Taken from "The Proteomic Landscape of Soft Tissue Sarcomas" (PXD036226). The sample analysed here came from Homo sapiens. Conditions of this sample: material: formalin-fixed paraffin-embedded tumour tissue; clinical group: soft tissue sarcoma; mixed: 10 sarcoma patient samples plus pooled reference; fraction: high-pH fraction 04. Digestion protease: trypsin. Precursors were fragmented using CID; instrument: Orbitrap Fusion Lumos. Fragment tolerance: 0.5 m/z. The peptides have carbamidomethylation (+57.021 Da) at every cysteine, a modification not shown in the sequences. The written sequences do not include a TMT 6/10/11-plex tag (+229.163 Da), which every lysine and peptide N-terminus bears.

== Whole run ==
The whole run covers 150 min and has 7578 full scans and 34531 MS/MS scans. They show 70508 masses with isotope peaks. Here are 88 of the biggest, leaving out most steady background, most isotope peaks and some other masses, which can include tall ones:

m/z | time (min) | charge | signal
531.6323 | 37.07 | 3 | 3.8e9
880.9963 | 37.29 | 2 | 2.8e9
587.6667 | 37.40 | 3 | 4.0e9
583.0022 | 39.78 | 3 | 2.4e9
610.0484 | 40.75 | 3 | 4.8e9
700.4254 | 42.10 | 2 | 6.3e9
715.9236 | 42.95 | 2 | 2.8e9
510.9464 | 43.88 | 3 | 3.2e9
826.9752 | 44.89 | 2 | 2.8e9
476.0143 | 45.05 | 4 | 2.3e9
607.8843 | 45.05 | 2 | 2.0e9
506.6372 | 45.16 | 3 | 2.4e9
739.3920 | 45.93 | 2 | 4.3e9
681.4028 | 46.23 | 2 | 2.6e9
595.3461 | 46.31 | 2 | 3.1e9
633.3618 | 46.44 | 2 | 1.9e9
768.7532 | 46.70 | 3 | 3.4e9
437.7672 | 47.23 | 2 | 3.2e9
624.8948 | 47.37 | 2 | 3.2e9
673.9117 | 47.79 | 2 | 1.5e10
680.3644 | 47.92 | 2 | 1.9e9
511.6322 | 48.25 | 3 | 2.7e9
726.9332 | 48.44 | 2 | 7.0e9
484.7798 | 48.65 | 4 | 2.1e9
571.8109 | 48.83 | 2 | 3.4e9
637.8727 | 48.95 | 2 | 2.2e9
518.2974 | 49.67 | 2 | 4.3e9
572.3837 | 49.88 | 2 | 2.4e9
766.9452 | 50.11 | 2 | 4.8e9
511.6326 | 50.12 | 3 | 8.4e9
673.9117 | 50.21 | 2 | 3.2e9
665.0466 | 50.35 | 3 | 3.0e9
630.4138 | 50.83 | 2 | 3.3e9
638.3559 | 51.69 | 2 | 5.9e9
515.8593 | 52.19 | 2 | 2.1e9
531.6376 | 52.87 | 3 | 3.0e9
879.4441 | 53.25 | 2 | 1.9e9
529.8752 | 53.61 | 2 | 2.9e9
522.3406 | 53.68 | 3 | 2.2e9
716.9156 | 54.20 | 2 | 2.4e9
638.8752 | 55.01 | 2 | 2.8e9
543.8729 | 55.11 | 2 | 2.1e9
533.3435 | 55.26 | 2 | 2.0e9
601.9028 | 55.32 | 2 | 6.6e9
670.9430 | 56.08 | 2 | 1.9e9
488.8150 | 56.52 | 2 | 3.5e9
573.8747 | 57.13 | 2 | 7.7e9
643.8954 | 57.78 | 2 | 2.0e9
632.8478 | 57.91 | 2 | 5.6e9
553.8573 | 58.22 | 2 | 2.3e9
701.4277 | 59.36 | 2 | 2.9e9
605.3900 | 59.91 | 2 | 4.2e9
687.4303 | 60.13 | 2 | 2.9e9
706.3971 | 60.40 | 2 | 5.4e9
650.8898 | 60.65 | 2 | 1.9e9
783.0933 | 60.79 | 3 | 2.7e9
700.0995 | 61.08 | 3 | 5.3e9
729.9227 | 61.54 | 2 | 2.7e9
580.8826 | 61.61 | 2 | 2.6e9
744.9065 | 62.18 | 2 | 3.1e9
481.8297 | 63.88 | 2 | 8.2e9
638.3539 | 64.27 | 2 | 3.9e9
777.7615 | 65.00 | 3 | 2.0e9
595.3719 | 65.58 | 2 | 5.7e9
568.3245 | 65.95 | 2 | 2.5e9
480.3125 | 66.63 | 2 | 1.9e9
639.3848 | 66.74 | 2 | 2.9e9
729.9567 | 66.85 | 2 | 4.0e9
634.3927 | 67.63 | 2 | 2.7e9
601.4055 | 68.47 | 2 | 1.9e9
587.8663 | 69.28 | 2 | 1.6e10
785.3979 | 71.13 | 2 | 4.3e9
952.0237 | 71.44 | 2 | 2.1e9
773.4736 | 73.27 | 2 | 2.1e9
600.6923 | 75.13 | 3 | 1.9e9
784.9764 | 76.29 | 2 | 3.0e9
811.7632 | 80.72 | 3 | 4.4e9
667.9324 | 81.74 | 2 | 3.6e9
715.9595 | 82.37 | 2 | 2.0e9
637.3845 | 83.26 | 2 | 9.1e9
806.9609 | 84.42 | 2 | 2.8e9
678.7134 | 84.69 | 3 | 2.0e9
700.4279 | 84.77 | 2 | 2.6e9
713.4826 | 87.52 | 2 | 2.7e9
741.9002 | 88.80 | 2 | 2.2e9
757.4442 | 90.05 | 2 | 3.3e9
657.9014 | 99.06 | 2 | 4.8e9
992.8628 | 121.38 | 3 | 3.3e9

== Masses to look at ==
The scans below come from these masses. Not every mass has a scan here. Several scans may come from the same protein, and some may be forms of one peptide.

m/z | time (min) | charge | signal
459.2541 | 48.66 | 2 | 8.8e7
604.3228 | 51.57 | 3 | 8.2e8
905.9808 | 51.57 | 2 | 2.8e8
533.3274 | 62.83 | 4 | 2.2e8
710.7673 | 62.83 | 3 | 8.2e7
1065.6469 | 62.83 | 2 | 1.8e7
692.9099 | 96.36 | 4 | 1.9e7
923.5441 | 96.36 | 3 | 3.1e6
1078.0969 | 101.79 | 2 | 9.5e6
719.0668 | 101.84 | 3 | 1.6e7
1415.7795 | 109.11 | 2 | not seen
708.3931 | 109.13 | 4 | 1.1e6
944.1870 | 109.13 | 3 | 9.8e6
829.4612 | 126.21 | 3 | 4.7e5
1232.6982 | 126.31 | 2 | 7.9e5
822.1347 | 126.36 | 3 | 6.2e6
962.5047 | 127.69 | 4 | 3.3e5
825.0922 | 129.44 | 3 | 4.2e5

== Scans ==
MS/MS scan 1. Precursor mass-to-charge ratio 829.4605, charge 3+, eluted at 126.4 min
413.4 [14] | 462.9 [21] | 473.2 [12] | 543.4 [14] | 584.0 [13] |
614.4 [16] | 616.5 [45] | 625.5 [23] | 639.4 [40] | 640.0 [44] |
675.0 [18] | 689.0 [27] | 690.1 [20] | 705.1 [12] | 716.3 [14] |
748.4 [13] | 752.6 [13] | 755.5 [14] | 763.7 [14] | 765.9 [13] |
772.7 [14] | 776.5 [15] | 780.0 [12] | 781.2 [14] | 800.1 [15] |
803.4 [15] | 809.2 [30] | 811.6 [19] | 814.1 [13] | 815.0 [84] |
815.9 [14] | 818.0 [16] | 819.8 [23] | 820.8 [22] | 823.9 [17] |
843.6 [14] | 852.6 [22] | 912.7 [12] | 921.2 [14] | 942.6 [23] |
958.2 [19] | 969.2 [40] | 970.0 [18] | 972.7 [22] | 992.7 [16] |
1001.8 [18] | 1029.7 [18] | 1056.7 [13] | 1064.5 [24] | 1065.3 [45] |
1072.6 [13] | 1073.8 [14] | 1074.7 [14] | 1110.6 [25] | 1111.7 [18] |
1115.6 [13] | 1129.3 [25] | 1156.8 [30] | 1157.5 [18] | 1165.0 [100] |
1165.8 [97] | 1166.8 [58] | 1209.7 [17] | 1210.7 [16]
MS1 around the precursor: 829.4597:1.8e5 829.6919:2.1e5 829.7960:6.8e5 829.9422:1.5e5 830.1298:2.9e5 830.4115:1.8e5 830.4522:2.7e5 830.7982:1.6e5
Peptide candidates:
1. EALAQTVLAEVPTQLVSYFR + a sodium ion in place of a proton (+21.982 Da) (site open)	possible, 40%
Source protein: Copine-1 (CPNE1, Q99829), if the peptide is right
Peaks accounted for: 543.4: b3; 614.4: b4; 639.4: b10^2; 689.0: b11^2; 716.3: y12^2; 912.7: y7; 942.6: b7; 958.2: b16^2; 972.7: y17^2; 1001.8: b17^2; 1064.5: y19^2; 1110.6: y9; 1111.7: y9 iso1; 1156.8: b19^2; 1209.7: y10; 1210.7: y10 iso1

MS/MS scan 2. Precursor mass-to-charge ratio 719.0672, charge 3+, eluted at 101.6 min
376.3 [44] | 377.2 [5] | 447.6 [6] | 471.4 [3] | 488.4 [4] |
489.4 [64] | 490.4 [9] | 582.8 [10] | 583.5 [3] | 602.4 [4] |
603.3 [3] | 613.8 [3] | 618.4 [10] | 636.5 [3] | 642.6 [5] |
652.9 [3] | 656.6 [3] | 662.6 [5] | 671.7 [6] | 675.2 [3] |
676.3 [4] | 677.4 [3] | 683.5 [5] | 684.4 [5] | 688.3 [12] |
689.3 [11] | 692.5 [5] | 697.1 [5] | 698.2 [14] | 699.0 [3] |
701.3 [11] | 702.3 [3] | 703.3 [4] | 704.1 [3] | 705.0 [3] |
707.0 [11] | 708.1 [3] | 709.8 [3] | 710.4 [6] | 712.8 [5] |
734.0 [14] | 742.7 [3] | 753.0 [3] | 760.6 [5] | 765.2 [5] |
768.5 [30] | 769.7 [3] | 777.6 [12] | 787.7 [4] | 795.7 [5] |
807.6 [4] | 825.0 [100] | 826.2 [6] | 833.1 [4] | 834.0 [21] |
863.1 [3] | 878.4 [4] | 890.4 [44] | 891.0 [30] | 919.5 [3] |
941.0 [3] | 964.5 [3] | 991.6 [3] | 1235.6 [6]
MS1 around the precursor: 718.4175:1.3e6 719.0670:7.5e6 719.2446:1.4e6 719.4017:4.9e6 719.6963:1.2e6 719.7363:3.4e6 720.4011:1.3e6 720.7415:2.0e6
Peptide candidates:
1. LAFDMATNAACASLLK	confident, 99%
Source protein: Osteoclast-stimulating factor 1 (OSTF1, Q92882)
Peaks accounted for: 376.3: y1; 377.2: y1 iso1; 471.4: y2-H2O; 489.4: y2; 490.4: y2 iso1; 582.8: b9^2; 602.4: y3; 618.4: b10^2; 676.3: b4; 698.2: b11^2; 734.0: b12^2; 760.6: y5; 768.5: b13-H2O^2; 777.6: b13^2; 807.6: b5; 825.0: b14-H2O^2; 834.0: b14^2; 878.4: b6; 890.4: b15^2; 991.6: y7; 1235.6: b10

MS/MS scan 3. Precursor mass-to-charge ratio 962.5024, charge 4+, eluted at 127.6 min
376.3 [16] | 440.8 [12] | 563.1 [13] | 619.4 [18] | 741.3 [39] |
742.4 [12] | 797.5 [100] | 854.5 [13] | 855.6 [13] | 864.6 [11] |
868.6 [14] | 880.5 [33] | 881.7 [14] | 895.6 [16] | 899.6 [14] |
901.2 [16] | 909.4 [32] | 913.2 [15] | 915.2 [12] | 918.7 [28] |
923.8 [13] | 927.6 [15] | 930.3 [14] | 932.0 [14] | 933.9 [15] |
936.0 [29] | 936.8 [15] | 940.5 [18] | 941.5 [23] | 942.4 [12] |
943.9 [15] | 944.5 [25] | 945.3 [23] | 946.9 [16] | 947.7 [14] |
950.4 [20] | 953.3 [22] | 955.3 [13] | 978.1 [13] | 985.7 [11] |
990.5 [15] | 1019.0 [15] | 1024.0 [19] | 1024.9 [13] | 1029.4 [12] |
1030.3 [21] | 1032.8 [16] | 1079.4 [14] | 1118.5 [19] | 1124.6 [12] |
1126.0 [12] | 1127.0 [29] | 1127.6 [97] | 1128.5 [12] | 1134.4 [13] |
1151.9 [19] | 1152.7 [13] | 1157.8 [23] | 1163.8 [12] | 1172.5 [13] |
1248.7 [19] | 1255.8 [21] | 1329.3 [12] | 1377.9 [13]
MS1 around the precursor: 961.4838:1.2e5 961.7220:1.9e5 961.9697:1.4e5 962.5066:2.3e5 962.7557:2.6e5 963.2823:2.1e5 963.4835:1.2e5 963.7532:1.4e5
Peptide candidates:
1. QILLGIQELLNEPN[Deamidated]IQDPAQAEAYTIYCQN[Deamidated]R	unlikely, 20%
2. QILLGIQELLNEPNIQDPAQAEAYTIYCQ[Deamidated]NR isolated at M+1	unlikely, 20%
3. QILLGIQELLNEPN[Deamidated]IQDPAQAEAYTIYCQ[Deamidated]NR	unlikely, 10%
4. QILLGIQELLNEPNIQ[Deamidated]DPAQAEAYTIYCQN[Deamidated]R	unlikely, 10%
Source protein: SUMO-conjugating enzyme UBC9 (UBE2I, P63279), if the peptide is right
Peaks accounted for (first sequence): 741.3: y5; 742.4: y5 iso1; 797.5: b12^2; 854.5: y6; 901.2: y15^2; 955.3: y7; 1118.5: y8; 1124.6: b8; 1127.6: y19^2; 1172.5: y9-NH3

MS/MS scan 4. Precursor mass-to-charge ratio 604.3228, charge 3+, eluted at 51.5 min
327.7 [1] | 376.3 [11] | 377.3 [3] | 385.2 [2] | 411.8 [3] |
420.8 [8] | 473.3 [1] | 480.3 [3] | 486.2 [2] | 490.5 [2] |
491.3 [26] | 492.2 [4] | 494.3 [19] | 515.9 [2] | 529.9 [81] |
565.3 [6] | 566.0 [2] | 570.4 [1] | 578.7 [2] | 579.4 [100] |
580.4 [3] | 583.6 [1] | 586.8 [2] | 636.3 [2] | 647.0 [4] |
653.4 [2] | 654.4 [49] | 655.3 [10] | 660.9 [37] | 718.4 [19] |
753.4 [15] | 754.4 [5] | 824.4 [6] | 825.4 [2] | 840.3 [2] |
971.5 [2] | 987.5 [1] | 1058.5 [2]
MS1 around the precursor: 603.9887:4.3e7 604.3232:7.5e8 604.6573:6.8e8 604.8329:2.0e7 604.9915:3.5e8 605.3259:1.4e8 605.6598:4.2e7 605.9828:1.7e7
Peptide candidates:
1. DHGETAFAVYDK	confident, 99%
Source protein: Tenascin (TNC, P24821)
Peaks accounted for: 376.3: y1; 411.8: b6-H2O^2; 420.8: b6^2; 491.3: y2; 492.2: y2 iso1; 494.3: b7^2; 529.9: b8^2; 579.4: b9^2; 636.3: y3-H2O; 654.4: y3; 655.3: y3 iso1; 660.9: b10^2; 718.4: b11^2; 753.4: y4; 754.4: y4 iso1; 824.4: y5; 825.4: y5 iso1; 840.3: b6; 971.5: y6; 987.5: b7; 1058.5: b8

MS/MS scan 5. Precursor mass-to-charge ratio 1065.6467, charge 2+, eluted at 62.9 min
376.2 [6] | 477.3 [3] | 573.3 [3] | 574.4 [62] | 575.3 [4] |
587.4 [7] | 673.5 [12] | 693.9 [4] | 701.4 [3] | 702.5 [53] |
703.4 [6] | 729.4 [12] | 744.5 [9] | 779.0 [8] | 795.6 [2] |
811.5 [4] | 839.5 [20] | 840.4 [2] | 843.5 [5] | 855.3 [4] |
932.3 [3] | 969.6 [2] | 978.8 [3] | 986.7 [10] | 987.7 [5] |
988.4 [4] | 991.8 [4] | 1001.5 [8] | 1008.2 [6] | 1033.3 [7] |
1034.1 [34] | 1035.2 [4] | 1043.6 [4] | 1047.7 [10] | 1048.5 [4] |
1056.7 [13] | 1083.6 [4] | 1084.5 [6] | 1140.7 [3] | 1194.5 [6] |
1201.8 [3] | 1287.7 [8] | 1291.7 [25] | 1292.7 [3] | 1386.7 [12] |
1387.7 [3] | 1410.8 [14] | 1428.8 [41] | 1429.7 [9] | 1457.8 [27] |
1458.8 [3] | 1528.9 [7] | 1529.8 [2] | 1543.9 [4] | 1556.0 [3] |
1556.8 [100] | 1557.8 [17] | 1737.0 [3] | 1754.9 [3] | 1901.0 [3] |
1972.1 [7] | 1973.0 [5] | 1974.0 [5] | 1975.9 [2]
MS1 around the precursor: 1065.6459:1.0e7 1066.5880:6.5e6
Peptide candidates:
1. KDHPFGFVAVPTK	confident, 99%
Source protein: SUMO-conjugating enzyme UBC9 (UBE2I, P63279)
Peaks accounted for: 376.2: y1; 477.3: y2; 574.4: y3; 575.3: y3 iso1; 587.4: b1; 673.5: y4; 693.9: b8^2; 702.5: b2; 703.4: b2 iso1; 729.4: b9^2; 744.5: y5; 779.0: b10^2; 811.5: a3; 839.5: b3; 840.4: b3 iso1; 843.5: y6; 1047.7: y8; 1048.5: y8 iso1; 1056.7: precursor-H2O^2; 1083.6: b5; 1140.7: b6; 1287.7: b7; 1291.7: y10; 1292.7: y10 iso1; 1386.7: b8; 1387.7: b8 iso1; 1410.8: y11-H2O; 1428.8: y11; 1429.7: y11 iso1; 1457.8: b9; 1458.8: b9 iso1; 1528.9: a10; 1543.9: y12; 1556.8: b10; 1557.8: b10 iso1; 1737.0: b12-H2O; 1754.9: b12

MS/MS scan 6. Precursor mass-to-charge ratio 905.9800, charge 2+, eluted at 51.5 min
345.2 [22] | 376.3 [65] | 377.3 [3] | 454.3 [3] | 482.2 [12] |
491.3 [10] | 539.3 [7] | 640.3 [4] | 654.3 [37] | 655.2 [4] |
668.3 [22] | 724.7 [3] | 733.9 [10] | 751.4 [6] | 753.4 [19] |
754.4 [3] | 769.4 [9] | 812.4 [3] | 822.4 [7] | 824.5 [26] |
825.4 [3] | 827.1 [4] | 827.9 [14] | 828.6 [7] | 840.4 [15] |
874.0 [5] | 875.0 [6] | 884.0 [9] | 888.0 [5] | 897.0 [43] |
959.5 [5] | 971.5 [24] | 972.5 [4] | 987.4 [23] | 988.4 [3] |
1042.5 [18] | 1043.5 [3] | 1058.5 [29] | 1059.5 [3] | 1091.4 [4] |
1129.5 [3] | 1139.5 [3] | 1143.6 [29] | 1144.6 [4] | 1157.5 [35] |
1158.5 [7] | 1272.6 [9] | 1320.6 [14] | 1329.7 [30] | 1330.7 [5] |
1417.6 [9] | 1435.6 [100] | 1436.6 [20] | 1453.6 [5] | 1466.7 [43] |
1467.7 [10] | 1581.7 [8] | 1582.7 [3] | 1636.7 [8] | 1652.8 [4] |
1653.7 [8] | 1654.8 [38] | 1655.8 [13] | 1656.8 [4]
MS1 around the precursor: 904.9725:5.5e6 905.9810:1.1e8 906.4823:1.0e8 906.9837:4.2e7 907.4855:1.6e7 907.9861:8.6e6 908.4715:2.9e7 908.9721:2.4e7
Same neutral mass as scan 4, in a different charge state and at about the same time. Recurring here: that scan's b7, b8, y1, y2, y3, y4, y5 and y6.
Peptide candidates:
1. DHGETAFAVYDK	confident, 99%
Source protein: Tenascin (TNC, P24821)
Peaks accounted for: 345.2: b1; 376.3: y1; 377.3: y1 iso1; 454.3: a2; 482.2: b2; 491.3: y2; 539.3: b3; 640.3: a4; 654.3: y3; 655.2: y3 iso1; 668.3: b4; 733.9: y11^2; 751.4: b5-H2O; 753.4: y4; 754.4: y4 iso1; 769.4: b5; 812.4: a6; 822.4: b6-H2O; 824.5: y5; 825.4: y5 iso1; 840.4: b6; 897.0: precursor-H2O^2; 959.5: a7; 971.5: y6; 972.5: y6 iso1; 987.4: b7; 988.4: b7 iso1; 1042.5: y7; 1043.5: y7 iso1; 1058.5: b8; 1059.5: b8 iso1; 1129.5: a9; 1139.5: b9-H2O; 1143.6: y8; 1144.6: y8 iso1; 1157.5: b9; 1158.5: b9 iso1; 1272.6: y9; 1320.6: b10; 1329.7: y10; 1330.7: y10 iso1; 1417.6: b11-H2O; 1435.6: b11; 1436.6: b11 iso1; 1466.7: y11; 1467.7: y11 iso1

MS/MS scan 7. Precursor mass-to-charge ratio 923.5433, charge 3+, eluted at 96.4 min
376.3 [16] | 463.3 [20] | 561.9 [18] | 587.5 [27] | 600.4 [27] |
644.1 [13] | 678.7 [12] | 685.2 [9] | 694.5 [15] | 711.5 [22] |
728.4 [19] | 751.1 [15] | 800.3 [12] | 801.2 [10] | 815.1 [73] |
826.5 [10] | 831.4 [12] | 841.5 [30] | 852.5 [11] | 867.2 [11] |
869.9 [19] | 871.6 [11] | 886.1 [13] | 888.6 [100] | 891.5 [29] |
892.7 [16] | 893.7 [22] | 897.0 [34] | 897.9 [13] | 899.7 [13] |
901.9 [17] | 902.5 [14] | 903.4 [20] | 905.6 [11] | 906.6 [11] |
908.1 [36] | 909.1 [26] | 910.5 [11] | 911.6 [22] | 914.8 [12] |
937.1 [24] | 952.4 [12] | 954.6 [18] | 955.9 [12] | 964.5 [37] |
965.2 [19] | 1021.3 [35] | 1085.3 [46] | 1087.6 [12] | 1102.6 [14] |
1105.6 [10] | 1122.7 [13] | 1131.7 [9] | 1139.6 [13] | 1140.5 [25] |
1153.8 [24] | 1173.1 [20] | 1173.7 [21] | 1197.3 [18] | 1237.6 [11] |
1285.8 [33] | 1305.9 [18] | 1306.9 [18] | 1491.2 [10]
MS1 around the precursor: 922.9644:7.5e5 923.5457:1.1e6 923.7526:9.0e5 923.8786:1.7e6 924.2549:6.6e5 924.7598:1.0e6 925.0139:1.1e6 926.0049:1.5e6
Peptide candidates:
1. EKDNIDITLQWLIQHSK	confident, 99%
Source protein: ADP-ribosylation factor-like protein 8A (ARL8A, Q96BM9) (or a close relative)
Peaks accounted for: 376.3: y1; 463.3: y2; 587.5: b6^2; 600.4: y3; 644.1: b7^2; 694.5: b8^2; 728.4: y4; 751.1: b9^2; 815.1: b10^2; 831.4: b3; 841.5: y5; 908.1: b11^2; 954.6: y6; 964.5: b12^2; 1021.3: b13^2; 1085.3: b14^2; 1122.7: y7-H2O; 1153.8: b15^2; 1173.7: b6; 1197.3: b16^2

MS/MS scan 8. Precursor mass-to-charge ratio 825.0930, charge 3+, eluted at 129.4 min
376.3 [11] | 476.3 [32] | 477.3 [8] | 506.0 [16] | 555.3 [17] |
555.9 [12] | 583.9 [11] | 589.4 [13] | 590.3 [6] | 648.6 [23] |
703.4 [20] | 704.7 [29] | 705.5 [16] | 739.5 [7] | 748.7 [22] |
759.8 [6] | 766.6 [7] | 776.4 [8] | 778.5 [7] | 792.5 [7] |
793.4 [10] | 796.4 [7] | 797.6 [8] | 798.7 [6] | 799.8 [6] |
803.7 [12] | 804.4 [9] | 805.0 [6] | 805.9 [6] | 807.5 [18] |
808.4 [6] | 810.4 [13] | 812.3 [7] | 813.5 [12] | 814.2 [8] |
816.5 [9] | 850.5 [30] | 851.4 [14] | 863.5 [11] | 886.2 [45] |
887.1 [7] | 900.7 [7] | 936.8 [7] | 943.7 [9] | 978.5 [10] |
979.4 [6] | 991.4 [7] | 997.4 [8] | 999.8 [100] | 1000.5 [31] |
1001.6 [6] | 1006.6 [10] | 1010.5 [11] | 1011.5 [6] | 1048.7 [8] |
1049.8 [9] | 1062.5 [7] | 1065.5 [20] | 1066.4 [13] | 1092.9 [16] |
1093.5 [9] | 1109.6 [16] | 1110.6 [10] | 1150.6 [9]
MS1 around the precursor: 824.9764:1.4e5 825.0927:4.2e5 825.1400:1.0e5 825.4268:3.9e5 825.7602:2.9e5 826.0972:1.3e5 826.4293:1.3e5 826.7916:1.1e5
Peptide candidates:
1. FDATQAFVGELSQFNIWDR	confident, 99%
Source protein: Neuronal pentraxin-2 (NPTX2, P47972)
Peaks accounted for: 476.3: y3; 477.3: y3 iso1; 583.9: b9^2; 589.4: y4; 590.3: y4 iso1; 648.6: b10^2; 703.4: y5; 739.5: b12-H2O^2; 748.7: b12^2; 792.5: b5; 803.7: b13-H2O^2; 805.9: y13^2; 850.5: y6; 851.4: y6 iso1; 863.5: b6; 886.2: b14^2; 978.5: y7; 979.4: y7 iso1; 999.8: b16^2; 1010.5: b7; 1011.5: b7 iso1; 1065.5: y8; 1066.4: y8 iso1; 1092.9: b17^2; 1109.6: b8; 1110.6: b8 iso1

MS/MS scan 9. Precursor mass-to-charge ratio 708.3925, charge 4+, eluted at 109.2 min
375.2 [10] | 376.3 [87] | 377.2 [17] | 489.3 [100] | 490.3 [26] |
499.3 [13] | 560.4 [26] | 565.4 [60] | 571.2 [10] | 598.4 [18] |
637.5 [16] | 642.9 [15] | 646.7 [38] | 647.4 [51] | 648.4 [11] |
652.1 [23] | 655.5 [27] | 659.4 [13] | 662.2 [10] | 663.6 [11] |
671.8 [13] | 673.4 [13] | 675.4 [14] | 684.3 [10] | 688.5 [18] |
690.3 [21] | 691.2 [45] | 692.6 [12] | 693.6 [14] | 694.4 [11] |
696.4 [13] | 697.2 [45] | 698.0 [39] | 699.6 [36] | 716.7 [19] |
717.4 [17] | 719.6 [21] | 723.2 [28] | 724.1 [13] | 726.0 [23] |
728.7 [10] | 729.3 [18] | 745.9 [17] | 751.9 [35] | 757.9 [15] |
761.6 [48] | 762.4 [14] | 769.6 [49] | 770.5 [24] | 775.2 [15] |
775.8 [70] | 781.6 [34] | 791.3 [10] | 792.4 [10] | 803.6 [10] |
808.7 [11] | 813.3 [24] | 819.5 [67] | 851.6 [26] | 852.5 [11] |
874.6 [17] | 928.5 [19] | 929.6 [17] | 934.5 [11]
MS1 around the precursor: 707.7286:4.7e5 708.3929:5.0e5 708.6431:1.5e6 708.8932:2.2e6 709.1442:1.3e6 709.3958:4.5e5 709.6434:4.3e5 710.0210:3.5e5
Peptide candidates:
1. IGVVGGCQEYTGAPYFAAISALK	confident, 99%
Source protein: ATP-dependent (S)-NAD(P)H-hydrate dehydratase (NAXD, Q8IW45)
Peaks accounted for: 376.3: y1; 377.2: y1 iso1; 489.3: y2; 490.3: y2 iso1; 499.3: b3; 560.4: y3; 598.4: b4; 647.4: y4; 648.4: y4 iso1; 655.5: y10^2 or b5; 691.2: y11^2; 697.2: b11^2; 719.6: y12^2; 726.0: b12^2; 761.6: b13^2; 851.6: y14^2

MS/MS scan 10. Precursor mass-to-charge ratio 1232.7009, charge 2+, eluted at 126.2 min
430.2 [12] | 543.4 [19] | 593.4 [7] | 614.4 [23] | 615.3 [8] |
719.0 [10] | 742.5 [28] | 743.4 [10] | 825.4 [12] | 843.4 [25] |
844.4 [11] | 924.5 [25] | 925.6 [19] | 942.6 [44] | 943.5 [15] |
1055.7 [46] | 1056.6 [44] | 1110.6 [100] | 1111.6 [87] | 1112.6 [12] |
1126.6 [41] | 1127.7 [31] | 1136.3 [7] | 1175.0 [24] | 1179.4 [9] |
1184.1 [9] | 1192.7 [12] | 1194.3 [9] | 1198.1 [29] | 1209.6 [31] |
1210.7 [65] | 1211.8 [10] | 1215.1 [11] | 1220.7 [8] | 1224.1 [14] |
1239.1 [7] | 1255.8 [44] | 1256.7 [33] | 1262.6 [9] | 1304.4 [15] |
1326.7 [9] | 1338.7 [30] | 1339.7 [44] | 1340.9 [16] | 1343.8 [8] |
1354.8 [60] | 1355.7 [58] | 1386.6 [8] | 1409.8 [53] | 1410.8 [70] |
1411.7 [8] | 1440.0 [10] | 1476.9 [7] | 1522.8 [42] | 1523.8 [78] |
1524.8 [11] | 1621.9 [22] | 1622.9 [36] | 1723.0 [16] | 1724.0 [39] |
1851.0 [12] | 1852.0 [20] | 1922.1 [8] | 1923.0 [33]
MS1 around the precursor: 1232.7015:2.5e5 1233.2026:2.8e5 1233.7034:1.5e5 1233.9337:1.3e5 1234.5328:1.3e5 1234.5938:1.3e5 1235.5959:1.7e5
Peptide candidates:
1. EALAQTVLAEVPTQLVSYFR	confident, 99%
Source protein: Copine-1 (CPNE1, Q99829)
Peaks accounted for: 430.2: b2; 543.4: b3; 614.4: b4; 615.3: b4 iso1; 742.5: b5; 743.4: b5 iso1; 825.4: b6-H2O; 843.4: b6; 844.4: b6 iso1; 924.5: b7-H2O; 942.6: b7; 943.5: b7 iso1; 1055.7: b8; 1110.6: y9; 1111.6: y9 iso1; 1126.6: b9; 1127.7: b9 iso1; 1192.7: y10-NH3; 1209.6: y10; 1255.8: b10; 1256.7: b10 iso1; 1338.7: y11; 1354.8: b11; 1355.7: b11 iso1; 1409.8: y12; 1522.8: y13; 1621.9: y14; 1723.0: y15; 1851.0: y16; 1922.1: y17

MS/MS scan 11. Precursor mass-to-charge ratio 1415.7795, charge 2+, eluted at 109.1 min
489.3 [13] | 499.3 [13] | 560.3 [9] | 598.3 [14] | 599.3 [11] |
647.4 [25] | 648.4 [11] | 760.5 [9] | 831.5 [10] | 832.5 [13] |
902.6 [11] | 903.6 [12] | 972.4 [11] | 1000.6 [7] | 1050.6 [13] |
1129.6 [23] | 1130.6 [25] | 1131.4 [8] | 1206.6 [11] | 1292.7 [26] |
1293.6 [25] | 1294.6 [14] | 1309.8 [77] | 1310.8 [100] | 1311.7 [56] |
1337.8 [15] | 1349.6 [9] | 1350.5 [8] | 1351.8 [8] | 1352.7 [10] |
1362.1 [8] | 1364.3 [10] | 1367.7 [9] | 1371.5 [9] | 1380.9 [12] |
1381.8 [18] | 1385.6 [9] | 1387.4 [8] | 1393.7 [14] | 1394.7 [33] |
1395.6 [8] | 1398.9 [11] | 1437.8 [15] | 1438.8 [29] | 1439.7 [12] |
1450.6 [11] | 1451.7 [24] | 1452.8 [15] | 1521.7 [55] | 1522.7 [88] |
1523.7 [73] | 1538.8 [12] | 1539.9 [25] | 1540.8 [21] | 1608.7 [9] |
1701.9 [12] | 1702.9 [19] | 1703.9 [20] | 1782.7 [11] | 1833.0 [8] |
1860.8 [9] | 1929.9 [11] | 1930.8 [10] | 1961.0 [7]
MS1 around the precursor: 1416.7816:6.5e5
The same neutral mass as scan 9, at another charge and at about the same time. Shared peaks include that scan's b3, b4, y2, y3 and y4.
Peptide candidates:
1. IGVVGGCQEYTGAPYFAAISALK	confident, 99%
Source protein: ATP-dependent (S)-NAD(P)H-hydrate dehydratase (NAXD, Q8IW45)
Peaks accounted for: 489.3: y2; 499.3: b3; 560.3: y3; 598.3: b4; 647.4: y4; 648.4: y4 iso1; 760.5: y5; 831.5: y6; 902.6: y7; 1000.6: b8; 1129.6: b9; 1292.7: b10; 1293.6: b10 iso1; 1309.8: y10; 1380.9: y11; 1393.7: b11; 1437.8: y12; 1450.6: b12; 1521.7: b13; 1538.8: y13; 1701.9: y14

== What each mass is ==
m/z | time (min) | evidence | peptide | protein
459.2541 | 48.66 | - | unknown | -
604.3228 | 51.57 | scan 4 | DHGETAFAVYDK | TNC
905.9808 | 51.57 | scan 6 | DHGETAFAVYDK | TNC
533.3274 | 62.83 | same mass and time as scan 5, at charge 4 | KDHPFGFVAVPTK | UBE2I
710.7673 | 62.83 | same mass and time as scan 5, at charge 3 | KDHPFGFVAVPTK | UBE2I
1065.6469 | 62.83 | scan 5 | KDHPFGFVAVPTK | UBE2I
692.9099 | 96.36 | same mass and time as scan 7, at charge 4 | EKDNIDITLQWLIQHSK | ARL8A (or a close relative)
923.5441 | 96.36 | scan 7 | EKDNIDITLQWLIQHSK | ARL8A (or a close relative)
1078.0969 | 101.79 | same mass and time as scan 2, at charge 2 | LAFDMATNAACASLLK | OSTF1
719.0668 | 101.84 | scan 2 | LAFDMATNAACASLLK | OSTF1
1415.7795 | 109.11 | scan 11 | IGVVGGCQEYTGAPYFAAISALK | NAXD
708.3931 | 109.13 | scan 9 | IGVVGGCQEYTGAPYFAAISALK | NAXD
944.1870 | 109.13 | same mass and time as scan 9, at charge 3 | IGVVGGCQEYTGAPYFAAISALK | NAXD
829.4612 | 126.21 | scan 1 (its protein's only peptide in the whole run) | EALAQTVLAEVPTQLVSYFR with a sodium ion in place of a proton (+21.982 Da) (unlocalised) (only a guess) | CPNE1, if the peptide is right (rests on one peptide)
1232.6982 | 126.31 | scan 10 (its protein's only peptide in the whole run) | EALAQTVLAEVPTQLVSYFR | CPNE1 (rests on one peptide)
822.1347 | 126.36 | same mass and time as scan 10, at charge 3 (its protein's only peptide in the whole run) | EALAQTVLAEVPTQLVSYFR | CPNE1 (rests on one peptide)
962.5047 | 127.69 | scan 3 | QILLGIQELLNEPN[Deamidated]IQDPAQAEAYTIYCQN[Deamidated]R (only a guess) | UBE2I, if the peptide is right
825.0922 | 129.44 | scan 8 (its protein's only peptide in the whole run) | FDATQAFVGELSQFNIWDR | NPTX2 (rests on one peptide)